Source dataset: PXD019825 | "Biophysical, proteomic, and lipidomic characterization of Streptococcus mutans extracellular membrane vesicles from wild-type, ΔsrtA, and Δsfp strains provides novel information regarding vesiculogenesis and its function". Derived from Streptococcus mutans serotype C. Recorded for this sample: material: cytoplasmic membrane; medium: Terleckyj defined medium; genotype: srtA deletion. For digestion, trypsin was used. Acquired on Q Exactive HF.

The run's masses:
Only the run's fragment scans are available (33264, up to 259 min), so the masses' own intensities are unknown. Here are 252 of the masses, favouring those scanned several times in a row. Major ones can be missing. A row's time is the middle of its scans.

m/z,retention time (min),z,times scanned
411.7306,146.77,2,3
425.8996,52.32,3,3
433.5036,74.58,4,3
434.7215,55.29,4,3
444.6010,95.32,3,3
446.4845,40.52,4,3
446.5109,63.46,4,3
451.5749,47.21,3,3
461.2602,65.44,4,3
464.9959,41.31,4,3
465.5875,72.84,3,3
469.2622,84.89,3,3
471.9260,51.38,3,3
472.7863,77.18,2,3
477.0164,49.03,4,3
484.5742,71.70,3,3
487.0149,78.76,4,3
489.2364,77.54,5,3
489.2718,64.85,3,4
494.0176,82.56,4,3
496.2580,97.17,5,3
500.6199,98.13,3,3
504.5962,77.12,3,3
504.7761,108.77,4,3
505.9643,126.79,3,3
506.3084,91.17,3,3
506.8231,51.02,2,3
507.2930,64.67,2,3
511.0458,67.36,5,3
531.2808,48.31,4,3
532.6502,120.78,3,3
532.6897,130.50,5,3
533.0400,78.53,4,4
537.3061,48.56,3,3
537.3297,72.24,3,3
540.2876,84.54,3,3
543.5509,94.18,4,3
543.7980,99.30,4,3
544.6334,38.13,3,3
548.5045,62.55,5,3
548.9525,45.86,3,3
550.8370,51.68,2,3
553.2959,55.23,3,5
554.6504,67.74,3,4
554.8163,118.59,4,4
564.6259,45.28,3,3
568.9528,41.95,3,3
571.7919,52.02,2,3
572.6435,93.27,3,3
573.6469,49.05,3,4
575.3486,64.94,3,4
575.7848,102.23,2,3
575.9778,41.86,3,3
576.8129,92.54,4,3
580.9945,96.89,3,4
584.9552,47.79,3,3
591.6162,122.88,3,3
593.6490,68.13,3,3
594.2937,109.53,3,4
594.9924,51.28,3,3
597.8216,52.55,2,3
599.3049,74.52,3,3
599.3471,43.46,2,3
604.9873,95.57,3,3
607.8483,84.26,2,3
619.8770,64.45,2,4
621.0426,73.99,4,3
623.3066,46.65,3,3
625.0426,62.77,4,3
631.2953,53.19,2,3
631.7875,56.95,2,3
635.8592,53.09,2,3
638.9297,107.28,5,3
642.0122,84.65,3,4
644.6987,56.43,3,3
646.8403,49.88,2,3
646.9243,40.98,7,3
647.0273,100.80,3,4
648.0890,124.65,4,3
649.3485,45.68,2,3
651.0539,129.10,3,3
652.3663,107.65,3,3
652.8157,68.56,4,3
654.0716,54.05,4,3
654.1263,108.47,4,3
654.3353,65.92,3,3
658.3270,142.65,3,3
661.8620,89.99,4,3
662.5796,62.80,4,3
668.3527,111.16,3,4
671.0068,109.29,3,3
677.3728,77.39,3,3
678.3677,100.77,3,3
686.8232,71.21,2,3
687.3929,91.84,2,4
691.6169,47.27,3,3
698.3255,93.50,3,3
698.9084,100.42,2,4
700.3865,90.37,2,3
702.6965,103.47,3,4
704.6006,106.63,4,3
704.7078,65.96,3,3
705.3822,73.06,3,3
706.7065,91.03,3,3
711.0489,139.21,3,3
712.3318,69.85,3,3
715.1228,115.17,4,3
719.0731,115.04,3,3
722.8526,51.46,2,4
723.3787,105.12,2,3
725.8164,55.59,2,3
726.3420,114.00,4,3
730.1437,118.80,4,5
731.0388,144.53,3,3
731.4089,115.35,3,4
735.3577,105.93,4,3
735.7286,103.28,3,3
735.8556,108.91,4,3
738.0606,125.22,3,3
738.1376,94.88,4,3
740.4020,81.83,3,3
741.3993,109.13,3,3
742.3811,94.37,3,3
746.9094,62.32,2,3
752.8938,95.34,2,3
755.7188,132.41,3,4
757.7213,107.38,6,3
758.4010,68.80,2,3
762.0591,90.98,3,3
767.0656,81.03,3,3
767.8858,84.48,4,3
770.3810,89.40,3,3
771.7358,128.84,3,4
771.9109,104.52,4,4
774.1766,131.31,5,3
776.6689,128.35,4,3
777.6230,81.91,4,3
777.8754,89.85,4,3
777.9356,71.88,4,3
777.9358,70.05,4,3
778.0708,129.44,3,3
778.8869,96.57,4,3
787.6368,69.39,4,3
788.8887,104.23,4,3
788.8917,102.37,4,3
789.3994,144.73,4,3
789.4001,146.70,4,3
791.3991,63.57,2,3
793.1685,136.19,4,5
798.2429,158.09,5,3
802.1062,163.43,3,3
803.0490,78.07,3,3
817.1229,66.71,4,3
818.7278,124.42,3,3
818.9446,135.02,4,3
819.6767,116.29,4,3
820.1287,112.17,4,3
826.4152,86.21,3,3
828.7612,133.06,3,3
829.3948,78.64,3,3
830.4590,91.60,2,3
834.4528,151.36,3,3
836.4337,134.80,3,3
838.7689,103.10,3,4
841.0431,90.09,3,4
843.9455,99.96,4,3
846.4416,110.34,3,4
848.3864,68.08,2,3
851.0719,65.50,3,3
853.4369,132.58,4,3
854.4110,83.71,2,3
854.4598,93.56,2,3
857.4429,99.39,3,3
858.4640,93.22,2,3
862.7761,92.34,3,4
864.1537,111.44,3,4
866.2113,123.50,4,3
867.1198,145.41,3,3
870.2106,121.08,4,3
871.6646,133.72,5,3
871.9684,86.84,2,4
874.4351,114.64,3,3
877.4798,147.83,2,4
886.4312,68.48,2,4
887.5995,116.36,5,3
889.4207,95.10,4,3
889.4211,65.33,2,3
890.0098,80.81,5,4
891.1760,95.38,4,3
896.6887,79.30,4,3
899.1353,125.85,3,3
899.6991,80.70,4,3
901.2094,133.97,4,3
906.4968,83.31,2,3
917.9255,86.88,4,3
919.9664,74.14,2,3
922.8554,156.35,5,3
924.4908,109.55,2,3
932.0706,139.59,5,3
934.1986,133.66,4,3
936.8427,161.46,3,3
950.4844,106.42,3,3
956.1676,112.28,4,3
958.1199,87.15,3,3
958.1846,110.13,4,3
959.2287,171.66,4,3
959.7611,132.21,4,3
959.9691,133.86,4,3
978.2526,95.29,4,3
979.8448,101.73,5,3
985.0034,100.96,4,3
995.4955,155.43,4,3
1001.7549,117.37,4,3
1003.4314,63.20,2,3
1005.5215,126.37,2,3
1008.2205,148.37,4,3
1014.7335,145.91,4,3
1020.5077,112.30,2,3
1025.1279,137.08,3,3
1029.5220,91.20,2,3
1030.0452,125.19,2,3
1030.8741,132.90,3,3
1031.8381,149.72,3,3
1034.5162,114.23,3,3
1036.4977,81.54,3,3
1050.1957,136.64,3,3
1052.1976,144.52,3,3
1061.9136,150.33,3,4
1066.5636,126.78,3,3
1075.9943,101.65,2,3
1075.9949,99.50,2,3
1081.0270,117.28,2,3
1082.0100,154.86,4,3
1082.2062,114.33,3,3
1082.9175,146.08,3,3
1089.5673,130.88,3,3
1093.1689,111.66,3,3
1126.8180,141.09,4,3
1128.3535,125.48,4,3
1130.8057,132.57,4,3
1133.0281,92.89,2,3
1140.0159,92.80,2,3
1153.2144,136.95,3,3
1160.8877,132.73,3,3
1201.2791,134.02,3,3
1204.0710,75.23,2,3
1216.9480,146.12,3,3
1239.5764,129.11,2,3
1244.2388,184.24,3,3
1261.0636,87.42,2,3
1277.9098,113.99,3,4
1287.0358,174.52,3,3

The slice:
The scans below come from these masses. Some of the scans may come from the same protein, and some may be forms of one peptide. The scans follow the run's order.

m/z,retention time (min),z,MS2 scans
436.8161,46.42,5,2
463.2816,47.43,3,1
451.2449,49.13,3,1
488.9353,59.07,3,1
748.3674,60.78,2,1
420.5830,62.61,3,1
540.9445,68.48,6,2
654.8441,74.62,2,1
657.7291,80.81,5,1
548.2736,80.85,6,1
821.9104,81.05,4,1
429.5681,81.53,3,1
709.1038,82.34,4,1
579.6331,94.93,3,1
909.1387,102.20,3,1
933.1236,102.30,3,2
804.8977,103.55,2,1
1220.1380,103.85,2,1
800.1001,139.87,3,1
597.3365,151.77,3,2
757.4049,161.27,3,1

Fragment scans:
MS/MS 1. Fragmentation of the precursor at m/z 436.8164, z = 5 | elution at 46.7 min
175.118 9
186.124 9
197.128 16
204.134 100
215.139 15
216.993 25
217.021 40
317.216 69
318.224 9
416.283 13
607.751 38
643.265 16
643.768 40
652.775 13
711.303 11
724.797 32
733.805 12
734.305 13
Candidate: EINDYHHAHDAYLNAVIGK
Estimated probability: 60%
Close rivals: something unlisted, 40%
Source protein: CRISPR-associated endonuclease Cas9 (cas9, Q8DTE3), if the peptide is right
Fragment assignments:
y2: 204.134
y3: 317.216
b11-NH3(2+): 643.768
b10-H2O(2+): 607.751
b12-H2O(2+): 724.797
b11-H2O(2+): 643.265
a2: 215.139
b12(2+) iso1: 734.305
y4: 416.283
b12(2+): 733.805
y2-H2O: 186.124

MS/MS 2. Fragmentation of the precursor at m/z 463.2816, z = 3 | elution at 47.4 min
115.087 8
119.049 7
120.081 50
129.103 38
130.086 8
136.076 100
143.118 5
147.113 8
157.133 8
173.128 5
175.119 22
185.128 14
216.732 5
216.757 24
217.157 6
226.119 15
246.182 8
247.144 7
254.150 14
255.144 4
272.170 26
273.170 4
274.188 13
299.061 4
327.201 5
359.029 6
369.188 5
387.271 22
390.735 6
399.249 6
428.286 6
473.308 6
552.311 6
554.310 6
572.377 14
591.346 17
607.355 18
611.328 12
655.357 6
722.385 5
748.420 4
Candidate: KVLSYPQVNIVK
Estimated probability: 99%
Close rivals: n/a
Source protein: CRISPR-associated endonuclease Cas9 (cas9, Q8DTE3)
Fragment assignments:
Y immonium: 136.076
y1-H2O: 129.103
b5: 591.346
y5: 572.377
y1-NH3: 130.086
y1: 147.113
y2: 246.182
y7-NH3(2+): 390.735
b4: 428.286
y4: 473.308
y7(2+): 399.249
int. PQVNI: 552.311
int. VNI: 327.201

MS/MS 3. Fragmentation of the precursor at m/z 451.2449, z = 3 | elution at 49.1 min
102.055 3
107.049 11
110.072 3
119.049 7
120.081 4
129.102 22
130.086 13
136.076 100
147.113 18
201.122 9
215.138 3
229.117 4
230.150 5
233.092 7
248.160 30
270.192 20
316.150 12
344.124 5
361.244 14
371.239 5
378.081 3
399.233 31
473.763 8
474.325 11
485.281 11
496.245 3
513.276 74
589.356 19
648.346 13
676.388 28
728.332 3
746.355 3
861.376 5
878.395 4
Candidate: RLENYSDLLTK
Estimated probability: 99%
Close rivals: n/a
Source protein: CRISPR-associated endonuclease Cas9 (cas9, Q8DTE3)
Fragment assignments:
Y immonium: 136.076
b4: 513.276
b3: 399.233
y2: 248.160
y6: 676.388
y1-H2O: 129.102
b2: 270.192
y5: 589.356
y1: 147.113
y3: 361.244
y1-NH3: 130.086
int. SDL: 316.150
y4: 474.325
a4: 485.281
int. DL-CO: 201.122
y2-H2O: 230.150
b7-NH3: 861.376
a3: 371.239
int. DL: 229.117
b7: 878.395
E immonium: 102.055
b8(2+): 496.245
int. LT: 215.138

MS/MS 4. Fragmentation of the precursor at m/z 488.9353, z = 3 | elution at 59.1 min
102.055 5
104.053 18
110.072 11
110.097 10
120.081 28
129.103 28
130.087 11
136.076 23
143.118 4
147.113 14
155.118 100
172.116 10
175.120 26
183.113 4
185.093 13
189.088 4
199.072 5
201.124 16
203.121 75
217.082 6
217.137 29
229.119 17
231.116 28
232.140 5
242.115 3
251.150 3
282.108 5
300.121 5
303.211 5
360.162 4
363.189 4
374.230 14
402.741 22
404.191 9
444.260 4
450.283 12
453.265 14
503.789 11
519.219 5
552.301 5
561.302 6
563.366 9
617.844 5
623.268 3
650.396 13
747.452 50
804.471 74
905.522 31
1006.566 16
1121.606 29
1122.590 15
Candidate: VMIDTTGPSLFKR
Estimated probability: 99%
Close rivals: n/a
Source protein: Class I SAM-dependent RNA methyltransferase (IGS65_005550, A0AAX1K0U0)
Fragment assignments:
a2: 203.121
y7: 804.471
y6: 747.452
y8: 905.522
y10: 1121.606
F immonium: 120.081
b2: 231.116
y1: 175.120
y7(2+): 402.741
M immonium: 104.053
int. ID: 229.119
int. SL: 201.124
y9: 1006.566
y6(2+): 374.230
y8(2+): 453.265
y5: 650.396
int. PS: 185.093
y3: 450.283
y9(2+): 503.789
y4: 563.366
int. DT: 217.082
y10(2+): 561.302
y2: 303.211
int. DT-H2O: 199.072
y11(2+): 617.844
y10-H2O(2+): 552.301
int. SL-H2O: 183.113
y8-H2O(2+): 444.260
int. DT-CO: 189.088
int. GPS: 242.115

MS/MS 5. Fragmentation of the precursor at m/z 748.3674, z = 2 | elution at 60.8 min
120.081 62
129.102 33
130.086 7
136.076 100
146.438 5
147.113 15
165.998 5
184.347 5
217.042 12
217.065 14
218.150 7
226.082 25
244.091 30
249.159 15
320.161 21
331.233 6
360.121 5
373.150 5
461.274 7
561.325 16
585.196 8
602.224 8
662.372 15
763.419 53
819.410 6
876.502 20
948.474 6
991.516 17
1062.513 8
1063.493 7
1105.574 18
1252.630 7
Candidate: ENFNDITTTELAK
Estimated probability: 99%
Close rivals: n/a
Source protein: TetR/AcrR family transcriptional regulator (IGS65_007455, A0AAX1K276)
Fragment assignments:
F immonium: 120.081
y7: 763.419
y1-H2O: 129.102
b2: 244.091
b2-H2O: 226.082
y8: 876.502
y10: 1105.574
y5: 561.325
y1: 147.113
y6: 662.372
b5-H2O: 602.224
y1-NH3: 130.086
y2: 218.150
y3: 331.233
b3-H2O: 373.150

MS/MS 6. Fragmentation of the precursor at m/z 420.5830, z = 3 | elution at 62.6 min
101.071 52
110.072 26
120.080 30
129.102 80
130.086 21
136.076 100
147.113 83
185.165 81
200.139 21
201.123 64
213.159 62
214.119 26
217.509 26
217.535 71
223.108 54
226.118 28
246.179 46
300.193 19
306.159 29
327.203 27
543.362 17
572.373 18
Relative to scan 2, this peptide measures about 128.10 Da lighter. Shared peaks include scan 2's y1, y2 and y5. Moved by the same mass: scan 2's b4 to 300.193 (b3 here).
Candidate: VLSYPQVNIVK
Estimated probability: 99%
Close rivals: n/a
Source protein: CRISPR-associated endonuclease Cas9 (cas9, Q8DTE3)
Fragment assignments:
Y immonium: 136.076
y1: 147.113
a2: 185.165
y1-H2O: 129.102
int. LS: 201.123
b2: 213.159
Q immonium: 101.071
y2: 246.179
int. PQ: 226.118
int. VNI: 327.203
int. VN: 214.119
y1-NH3: 130.086
b3: 300.193
y5: 572.373

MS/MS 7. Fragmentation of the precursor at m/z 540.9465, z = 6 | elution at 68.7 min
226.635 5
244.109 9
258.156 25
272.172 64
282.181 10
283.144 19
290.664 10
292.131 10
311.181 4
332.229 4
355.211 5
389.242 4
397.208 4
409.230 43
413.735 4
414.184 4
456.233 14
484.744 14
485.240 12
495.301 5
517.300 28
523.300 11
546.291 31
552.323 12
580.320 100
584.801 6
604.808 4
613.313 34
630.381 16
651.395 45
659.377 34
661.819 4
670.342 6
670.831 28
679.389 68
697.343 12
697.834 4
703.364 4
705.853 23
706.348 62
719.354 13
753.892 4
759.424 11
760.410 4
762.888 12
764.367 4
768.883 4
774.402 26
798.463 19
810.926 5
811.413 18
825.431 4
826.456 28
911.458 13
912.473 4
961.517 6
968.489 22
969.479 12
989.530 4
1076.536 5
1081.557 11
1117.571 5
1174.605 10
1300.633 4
Candidate: unassigned

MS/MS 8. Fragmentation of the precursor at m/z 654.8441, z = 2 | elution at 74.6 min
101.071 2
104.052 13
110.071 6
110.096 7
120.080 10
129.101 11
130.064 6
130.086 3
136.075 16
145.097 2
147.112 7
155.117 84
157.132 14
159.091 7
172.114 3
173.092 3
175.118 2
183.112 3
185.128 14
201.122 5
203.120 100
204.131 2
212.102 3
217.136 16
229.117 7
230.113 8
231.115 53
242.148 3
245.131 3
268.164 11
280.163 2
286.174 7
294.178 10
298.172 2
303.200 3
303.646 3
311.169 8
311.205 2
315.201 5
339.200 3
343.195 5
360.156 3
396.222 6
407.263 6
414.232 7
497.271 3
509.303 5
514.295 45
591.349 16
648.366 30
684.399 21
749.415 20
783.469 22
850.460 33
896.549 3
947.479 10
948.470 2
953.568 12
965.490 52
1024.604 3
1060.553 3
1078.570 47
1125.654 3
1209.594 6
Against scan 4, this peptide measures about 156.11 Da lighter. Recurring here: that scan's b2. Shifted by that mass: that scan's y3 to 294.178 (y2 here), y4 to 407.263 (y3 here), y6 to 591.349 (y5 here), y7 to 648.366 (y6 here), y8 to 749.415 (y7 here).
Candidate: VMIDTTGPSLFK
Estimated probability: 99%
Close rivals: n/a
Source protein: Class I SAM-dependent RNA methyltransferase (IGS65_005550, A0AAX1K0U0)
Fragment assignments:
a2: 203.120
b2: 231.115
y9: 965.490
y10: 1078.570
y8: 850.460
y6: 648.366
y7: 749.415
int. MI-CO: 217.136
y5: 591.349
M immonium: 104.052
y1-H2O: 129.101
y2: 294.178
F immonium: 120.080
y9-H2O: 947.479
int. ID: 229.117
y1: 147.112
y3: 407.263
int. SL: 201.122
int. MI: 245.131
y1-NH3: 130.086
y10-H2O: 1060.553
int. MID: 360.156
int. SL-H2O: 183.112
y9-NH3: 948.470
int. PSL: 298.172
int. PSL-H2O: 280.163

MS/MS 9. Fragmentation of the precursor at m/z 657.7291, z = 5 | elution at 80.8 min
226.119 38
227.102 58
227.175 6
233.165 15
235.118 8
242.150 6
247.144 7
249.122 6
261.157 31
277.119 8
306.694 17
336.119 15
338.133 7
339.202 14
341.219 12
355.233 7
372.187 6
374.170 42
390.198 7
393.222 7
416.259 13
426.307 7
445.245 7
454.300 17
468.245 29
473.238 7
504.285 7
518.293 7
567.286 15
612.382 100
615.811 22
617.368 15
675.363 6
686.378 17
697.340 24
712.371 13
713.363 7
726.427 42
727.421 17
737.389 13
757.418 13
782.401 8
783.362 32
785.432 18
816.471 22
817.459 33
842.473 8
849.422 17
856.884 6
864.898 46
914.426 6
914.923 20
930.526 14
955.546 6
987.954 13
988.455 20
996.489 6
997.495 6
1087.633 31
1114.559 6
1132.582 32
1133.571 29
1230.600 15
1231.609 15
Candidate: ALLGVYPQLEPEFVYGDYPHFHGHKENK
Estimated probability: 99%
Close rivals: n/a
Source protein: CRISPR-associated endonuclease Cas9 (cas9, Q8DTE3)
Fragment assignments:
y14(2+): 864.898
int. PEF: 374.170
y13(2+): 783.362
y2: 261.157
y9: 1133.571
int. PQLE: 468.245
y11(2+): 697.340
y10(2+): 615.811
y16(2+) iso1: 988.455
y7: 849.422
b5: 454.300
y9(2+): 567.286
int. YGD: 336.119
y10 iso1: 1231.609
y10: 1230.600
b6: 617.368
int. PQL: 339.202
y16(2+): 987.954
y6: 712.371
b8: 842.473
a5: 426.307
int. PEFV: 473.238
b4: 355.233
y4: 518.293
y3: 390.198
y15(2+): 914.426
y8 iso1: 997.495
y8: 996.489
b9: 955.546
y3-H2O: 372.187
Further peaks fit a co-eluting peptide: IFIKGEEISDLNPVQLR, charge 3, m/z 657.70; its peaks: y3 416.259, y5 612.382, y6 726.427, b8 930.526, b10 1132.582

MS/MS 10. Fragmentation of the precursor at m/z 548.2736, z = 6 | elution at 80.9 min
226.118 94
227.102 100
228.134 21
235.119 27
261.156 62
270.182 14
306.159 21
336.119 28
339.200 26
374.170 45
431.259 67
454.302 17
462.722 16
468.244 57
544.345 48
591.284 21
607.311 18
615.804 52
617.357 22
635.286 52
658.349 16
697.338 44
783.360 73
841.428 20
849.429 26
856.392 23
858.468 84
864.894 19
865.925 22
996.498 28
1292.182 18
Same neutral mass as scan 9, in a different charge state and at about the same time. Shared peaks include that scan's b6, y2, y7, y8, y10(2+), y11(2+), y13(2+) and y14(2+).
Candidate: ALLGVYPQLEPEFVYGDYPHFHGHKENK
Estimated probability: 90%
Close rivals: n/a
Source protein: CRISPR-associated endonuclease Cas9 (cas9, Q8DTE3)
Fragment assignments:
y13(2+): 783.360
y2: 261.156
int. PQLE: 468.244
y10(2+): 615.804
int. PEF: 374.170
y11(2+): 697.338
int. YGD: 336.119
y8: 996.498
y7: 849.429
int. PQL: 339.200
y14-NH3(2+): 856.392
b6: 617.357
y14(2+): 864.894
b5: 454.302
int. LGV: 270.182

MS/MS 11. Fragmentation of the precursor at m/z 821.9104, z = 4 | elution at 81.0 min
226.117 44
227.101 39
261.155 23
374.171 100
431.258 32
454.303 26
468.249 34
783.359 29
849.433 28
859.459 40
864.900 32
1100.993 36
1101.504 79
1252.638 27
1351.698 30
Same neutral mass as scan 9, at another charge and at about the same time. Recurring here: that scan's b5, y2, y7, y13(2+) and y14(2+).
Candidate: ALLGVYPQLEPEFVYGDYPHFHGHKENK
Estimated probability: 60%
Close rivals: something unlisted, 40%
Source protein: CRISPR-associated endonuclease Cas9 (cas9, Q8DTE3), if the peptide is right
Fragment assignments:
int. PEF: 374.171
y18(2+) iso1: 1101.504
y18(2+): 1100.993
y14(2+): 864.900
y13(2+): 783.359
y7: 849.433
b5: 454.303
y2: 261.155

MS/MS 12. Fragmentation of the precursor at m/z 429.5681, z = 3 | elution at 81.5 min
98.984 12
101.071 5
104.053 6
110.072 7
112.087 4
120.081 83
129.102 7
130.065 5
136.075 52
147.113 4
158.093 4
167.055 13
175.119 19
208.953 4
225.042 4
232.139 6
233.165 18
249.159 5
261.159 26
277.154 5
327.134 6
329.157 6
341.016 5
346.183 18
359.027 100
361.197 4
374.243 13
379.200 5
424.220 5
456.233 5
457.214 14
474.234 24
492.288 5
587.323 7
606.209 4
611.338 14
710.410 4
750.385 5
Candidate: LFLYYLQNGR
Estimated probability: 99%
Close rivals: n/a
Source protein: CRISPR-associated endonuclease Cas9 (cas9, Q8DTE3)
Fragment assignments:
F immonium: 120.081
Y immonium: 136.075
b2: 261.159
y4: 474.234
y1: 175.119
a2: 233.165
y3: 346.183
y4-NH3: 457.214
b3: 374.243
y5: 587.323
y3-NH3: 329.157
y2: 232.139
int. YY: 327.134
Q immonium: 101.071
int. FLY: 424.220
int. LY: 277.154
y6: 750.385
y4-H2O: 456.233
int. LY-CO: 249.159
R-NH3 immonium: 112.087
y1-NH3: 158.093

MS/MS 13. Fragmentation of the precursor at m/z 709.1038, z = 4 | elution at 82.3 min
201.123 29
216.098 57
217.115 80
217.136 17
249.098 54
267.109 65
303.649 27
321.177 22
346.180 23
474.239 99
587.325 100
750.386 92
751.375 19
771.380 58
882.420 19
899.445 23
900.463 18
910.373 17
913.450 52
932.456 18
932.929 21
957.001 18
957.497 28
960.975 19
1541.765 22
Against scan 12, this peptide measures about 1546.70 Da heavier. Shared peaks include that scan's y3, y4, y5 and y6.
Candidate: EHPVENSQLQNDRLFLYYLQNGR
Estimated probability: 90%
Close rivals: n/a
Source protein: CRISPR-associated endonuclease Cas9 (cas9, Q8DTE3)
Fragment assignments:
y5: 587.325
y4: 474.239
y6: 750.386
b2: 267.109
int. SQ: 216.098
b2-H2O: 249.098
y7: 913.450
y15(2+) iso1: 957.497
y3: 346.180
b16(2+): 960.975
y14(2+): 900.463
y15(2+): 957.001

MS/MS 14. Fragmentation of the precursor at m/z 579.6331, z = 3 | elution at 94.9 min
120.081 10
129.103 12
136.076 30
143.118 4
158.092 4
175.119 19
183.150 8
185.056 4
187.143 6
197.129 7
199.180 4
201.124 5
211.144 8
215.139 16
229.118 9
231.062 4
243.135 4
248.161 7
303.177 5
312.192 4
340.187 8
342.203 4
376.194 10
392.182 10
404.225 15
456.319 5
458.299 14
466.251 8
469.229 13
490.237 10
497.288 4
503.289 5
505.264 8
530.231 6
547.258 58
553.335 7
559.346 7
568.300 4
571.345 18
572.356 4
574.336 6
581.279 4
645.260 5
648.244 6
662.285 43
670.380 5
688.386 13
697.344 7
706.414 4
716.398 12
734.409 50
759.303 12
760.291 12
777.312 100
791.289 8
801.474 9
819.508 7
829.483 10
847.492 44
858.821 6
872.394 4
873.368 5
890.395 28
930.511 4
Candidate: KTILDYLIDDGNSNR
Estimated probability: 99%
Close rivals: n/a
Source protein: CRISPR-associated endonuclease Cas9 (cas9, Q8DTE3)
Fragment assignments:
y7: 777.312
y5: 547.258
b6: 734.409
b7: 847.492
y6: 662.285
Y immonium: 136.076
y8: 890.395
y1: 175.119
b5: 571.345
int. TI: 215.139
y7-H2O: 759.303
y7-NH3: 760.291
b6-H2O: 716.398
b7-H2O: 829.483
y3: 376.194
y4: 490.237
int. LDY: 392.182
int. LD: 229.118
int. ILDY: 505.264
b5-H2O: 553.335
int. TI-H2O: 197.129
y5-NH3: 530.231
int. TI-CO: 187.143
y6-NH3: 645.260
b4: 456.319
int. LD-CO: 201.124
y8-NH3: 873.368
y8-H2O: 872.394
int. ILD: 342.203
y1-NH3: 158.092
int. DD: 231.062
a6: 706.414

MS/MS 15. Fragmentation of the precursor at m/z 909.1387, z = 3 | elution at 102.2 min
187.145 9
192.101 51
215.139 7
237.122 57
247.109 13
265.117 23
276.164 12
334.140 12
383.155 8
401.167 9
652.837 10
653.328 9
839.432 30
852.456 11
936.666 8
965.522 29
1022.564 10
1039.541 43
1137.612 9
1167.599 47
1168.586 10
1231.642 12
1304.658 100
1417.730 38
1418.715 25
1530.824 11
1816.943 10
Candidate: YTSTTEILNATLIHQSITGLYETR
Estimated probability: 90%
Close rivals: n/a
Source protein: CRISPR-associated endonuclease Cas9 (cas9, Q8DTE3)
Fragment assignments:
y11: 1304.658
a2: 237.122
y10: 1167.599
y9: 1039.541
y12: 1417.730
y7: 839.432
y17(2+): 965.522
b2: 265.117
b2-H2O: 247.109
y2: 276.164
b3-H2O: 334.140
y13: 1530.824
y16: 1816.943
y11(2+): 652.837
int. TL-CO: 187.145
int. TL: 215.139

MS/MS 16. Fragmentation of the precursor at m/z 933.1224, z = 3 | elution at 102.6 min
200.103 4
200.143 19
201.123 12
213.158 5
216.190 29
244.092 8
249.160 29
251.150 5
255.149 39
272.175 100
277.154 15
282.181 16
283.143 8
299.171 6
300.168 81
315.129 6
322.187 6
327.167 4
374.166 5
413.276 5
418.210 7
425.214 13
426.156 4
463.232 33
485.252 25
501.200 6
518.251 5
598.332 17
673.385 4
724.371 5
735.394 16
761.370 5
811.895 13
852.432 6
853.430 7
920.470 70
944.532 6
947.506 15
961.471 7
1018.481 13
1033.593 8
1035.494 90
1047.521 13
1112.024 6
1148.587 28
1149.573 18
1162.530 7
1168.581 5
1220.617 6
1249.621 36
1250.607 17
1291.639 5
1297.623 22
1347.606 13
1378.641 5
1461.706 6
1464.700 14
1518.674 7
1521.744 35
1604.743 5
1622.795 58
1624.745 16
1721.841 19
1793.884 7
Candidate: unidentified

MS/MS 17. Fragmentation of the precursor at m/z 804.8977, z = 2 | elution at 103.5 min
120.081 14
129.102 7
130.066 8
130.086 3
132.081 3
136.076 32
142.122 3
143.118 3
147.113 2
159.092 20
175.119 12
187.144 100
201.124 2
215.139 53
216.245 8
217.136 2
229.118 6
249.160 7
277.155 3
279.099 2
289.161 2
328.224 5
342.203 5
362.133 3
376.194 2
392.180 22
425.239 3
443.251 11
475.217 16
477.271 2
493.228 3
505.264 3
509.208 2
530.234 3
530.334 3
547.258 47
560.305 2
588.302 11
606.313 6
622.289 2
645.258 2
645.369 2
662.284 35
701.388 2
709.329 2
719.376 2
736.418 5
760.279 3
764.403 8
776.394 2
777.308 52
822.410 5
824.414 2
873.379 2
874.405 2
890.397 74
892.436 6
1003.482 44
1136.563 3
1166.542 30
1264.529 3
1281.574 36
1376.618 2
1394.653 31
Relative to scan 14, the neutral mass is about 128.10 Da lighter. Shared peaks include that scan's y1, y3, y5, y6, y7 and y8. Shifted by that mass: that scan's b4 to 328.224 (b3 here), b5 to 443.251 (b4 here), b6 to 606.313 (b5 here).
Candidate: TILDYLIDDGNSNR
Estimated probability: 99%
Close rivals: n/a
Source protein: CRISPR-associated endonuclease Cas9 (cas9, Q8DTE3)
Fragment assignments:
a2: 187.144
y8: 890.397
b2: 215.139
y7: 777.308
y5: 547.258
y9: 1003.482
y11: 1281.574
y6: 662.284
Y immonium: 136.076
y12: 1394.653
y10: 1166.542
int. LDY: 392.180
y1: 175.119
b4: 443.251
b5-H2O: 588.302
int. YL-CO: 249.160
b5: 606.313
int. LD: 229.118
b3: 328.224
int. ILD: 342.203
int. ILDY: 505.264
int. YL: 277.155
b4-H2O: 425.239
y7-NH3: 760.279
y5-NH3: 530.234
y6-NH3: 645.258
int. DY: 279.099
b6-H2O: 701.388
y2: 289.161
int. LD-CO: 201.124
y3: 376.194
Further peaks fit a co-eluting peptide: AANDHLSILEAWSDNDTPYLHDDGDNMINMDNKLR, charge 5, m/z 803.57; its peaks: b5 509.208, b6 622.289, y5 645.369, b7 709.329, b8 822.410

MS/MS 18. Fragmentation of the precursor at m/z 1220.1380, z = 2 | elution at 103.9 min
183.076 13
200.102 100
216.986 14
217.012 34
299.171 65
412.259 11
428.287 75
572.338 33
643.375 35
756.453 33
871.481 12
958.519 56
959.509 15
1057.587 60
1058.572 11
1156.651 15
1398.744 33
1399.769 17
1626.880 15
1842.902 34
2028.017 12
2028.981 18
Candidate: AQVIGETDNLNQVVSDIAGSPAIK
Estimated probability: 99%
Close rivals: n/a
Source protein: CRISPR-associated endonuclease Cas9 (cas9, Q8DTE3)
Fragment assignments:
b2: 200.102
y4: 428.287
b3: 299.171
y11: 1057.587
y10: 958.519
y7: 643.375
y8: 756.453
y14: 1398.744
y6: 572.338
y12: 1156.651
b2-NH3: 183.076
y9: 871.481
y20: 2028.017
b4: 412.259

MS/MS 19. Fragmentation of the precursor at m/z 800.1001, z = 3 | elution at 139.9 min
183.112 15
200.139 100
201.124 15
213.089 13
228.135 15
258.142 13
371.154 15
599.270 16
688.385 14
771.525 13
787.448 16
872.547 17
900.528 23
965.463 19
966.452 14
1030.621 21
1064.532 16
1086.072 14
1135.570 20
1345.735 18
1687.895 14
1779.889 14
Candidate: KYGGFDSPIVAYSILVIADIEK
Estimated probability: 90%
Close rivals: n/a
Source protein: CRISPR-associated endonuclease Cas9 (cas9, Q8DTE3)
Fragment assignments:
y8: 900.528
b11: 1135.570
b9: 965.463
y7: 787.448
b10: 1064.532
y6: 688.385
y2-H2O: 258.142

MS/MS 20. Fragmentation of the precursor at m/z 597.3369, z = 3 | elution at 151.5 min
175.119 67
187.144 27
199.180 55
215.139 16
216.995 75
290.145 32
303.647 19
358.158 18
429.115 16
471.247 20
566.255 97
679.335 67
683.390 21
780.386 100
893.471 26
Candidate: ILEDIVLTLTLFEDR
Estimated probability: 99%
Close rivals: n/a
Source protein: CRISPR-associated endonuclease Cas9 (cas9, Q8DTE3)
Fragment assignments:
y6: 780.386
y4: 566.255
y5: 679.335
y1: 175.119
a2: 199.180
y2: 290.145
int. LT-CO: 187.144
y7: 893.471
b6: 683.390
b4: 471.247
int. LED: 358.158
int. LT: 215.139

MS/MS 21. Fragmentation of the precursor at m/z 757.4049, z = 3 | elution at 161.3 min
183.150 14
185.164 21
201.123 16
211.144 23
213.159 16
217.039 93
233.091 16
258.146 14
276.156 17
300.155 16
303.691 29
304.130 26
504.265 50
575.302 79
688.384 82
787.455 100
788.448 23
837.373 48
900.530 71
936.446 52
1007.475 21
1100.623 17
Relative to scan 19, this peptide measures about 128.09 Da lighter. The peaks in common include scan 19's y6, y7 and y8. Shifted by that mass: scan 19's b9 to 837.373 (b8 here), b10 to 936.446 (b9 here), b11 to 1007.475 (b10 here).
Candidate: YGGFDSPIVAYSILVIADIEK
Estimated probability: 90%
Close rivals: n/a
Source protein: CRISPR-associated endonuclease Cas9 (cas9, Q8DTE3)
Fragment assignments:
y7: 787.455
y6: 688.384
y5: 575.302
y8: 900.530
b9: 936.446
y4: 504.265
b8: 837.373
int. PI: 211.144
b10: 1007.475
int. IV-CO: 185.164
y2: 276.156
int. IV: 213.159
int. SI: 201.123
int. IAD: 300.155
y2-H2O: 258.146
int. PI-CO: 183.150

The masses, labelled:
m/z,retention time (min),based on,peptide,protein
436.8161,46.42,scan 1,EINDYHHAHDAYLNAVIGK (uncertain),"cas9, if the peptide is right"
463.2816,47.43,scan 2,KVLSYPQVNIVK,cas9
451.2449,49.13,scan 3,RLENYSDLLTK,cas9
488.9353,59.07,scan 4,VMIDTTGPSLFKR,Class I SAM-dependent RNA methyltransferase (A0AAX1K0U0)
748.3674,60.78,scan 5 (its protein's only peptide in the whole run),ENFNDITTTELAK,TetR/AcrR family transcriptional regulator (A0AAX1K276) (rests on one peptide)
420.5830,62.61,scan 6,VLSYPQVNIVK,cas9
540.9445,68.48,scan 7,unknown,-
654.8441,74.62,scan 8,VMIDTTGPSLFK,Class I SAM-dependent RNA methyltransferase (A0AAX1K0U0)
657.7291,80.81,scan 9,ALLGVYPQLEPEFVYGDYPHFHGHKENK,cas9
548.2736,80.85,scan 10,ALLGVYPQLEPEFVYGDYPHFHGHKENK,cas9
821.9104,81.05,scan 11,ALLGVYPQLEPEFVYGDYPHFHGHKENK (uncertain),"cas9, if the peptide is right"
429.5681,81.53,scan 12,LFLYYLQNGR,cas9
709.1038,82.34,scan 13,EHPVENSQLQNDRLFLYYLQNGR,cas9
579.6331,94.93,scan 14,KTILDYLIDDGNSNR,cas9
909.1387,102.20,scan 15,YTSTTEILNATLIHQSITGLYETR,cas9
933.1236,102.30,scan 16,unknown,-
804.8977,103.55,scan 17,TILDYLIDDGNSNR,cas9
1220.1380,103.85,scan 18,AQVIGETDNLNQVVSDIAGSPAIK,cas9
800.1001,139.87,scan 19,KYGGFDSPIVAYSILVIADIEK,cas9
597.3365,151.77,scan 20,ILEDIVLTLTLFEDR,cas9
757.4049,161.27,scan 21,YGGFDSPIVAYSILVIADIEK,cas9

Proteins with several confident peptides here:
- Scans 2, 3, 6, 9, 10, 12, 13, 14, 15, 17, 18, 19, 20 and 21: 13 peptides of CRISPR-associated endonuclease Cas9 (cas9, Q8DTE3). These scans cover residues 616-630, 636-646, 678-692, 712-735, 798-820, 996-1023, 1064-1075, 1112-1133 and 1313-1336 of its 1345 residues. Scans 1 and 11 may belong here too.
- Scans 4 and 8: 2 peptides of Class I SAM-dependent RNA methyltransferase (IGS65_005550, A0AAX1K0U0). These scans cover residues 155-167 of its 384 residues.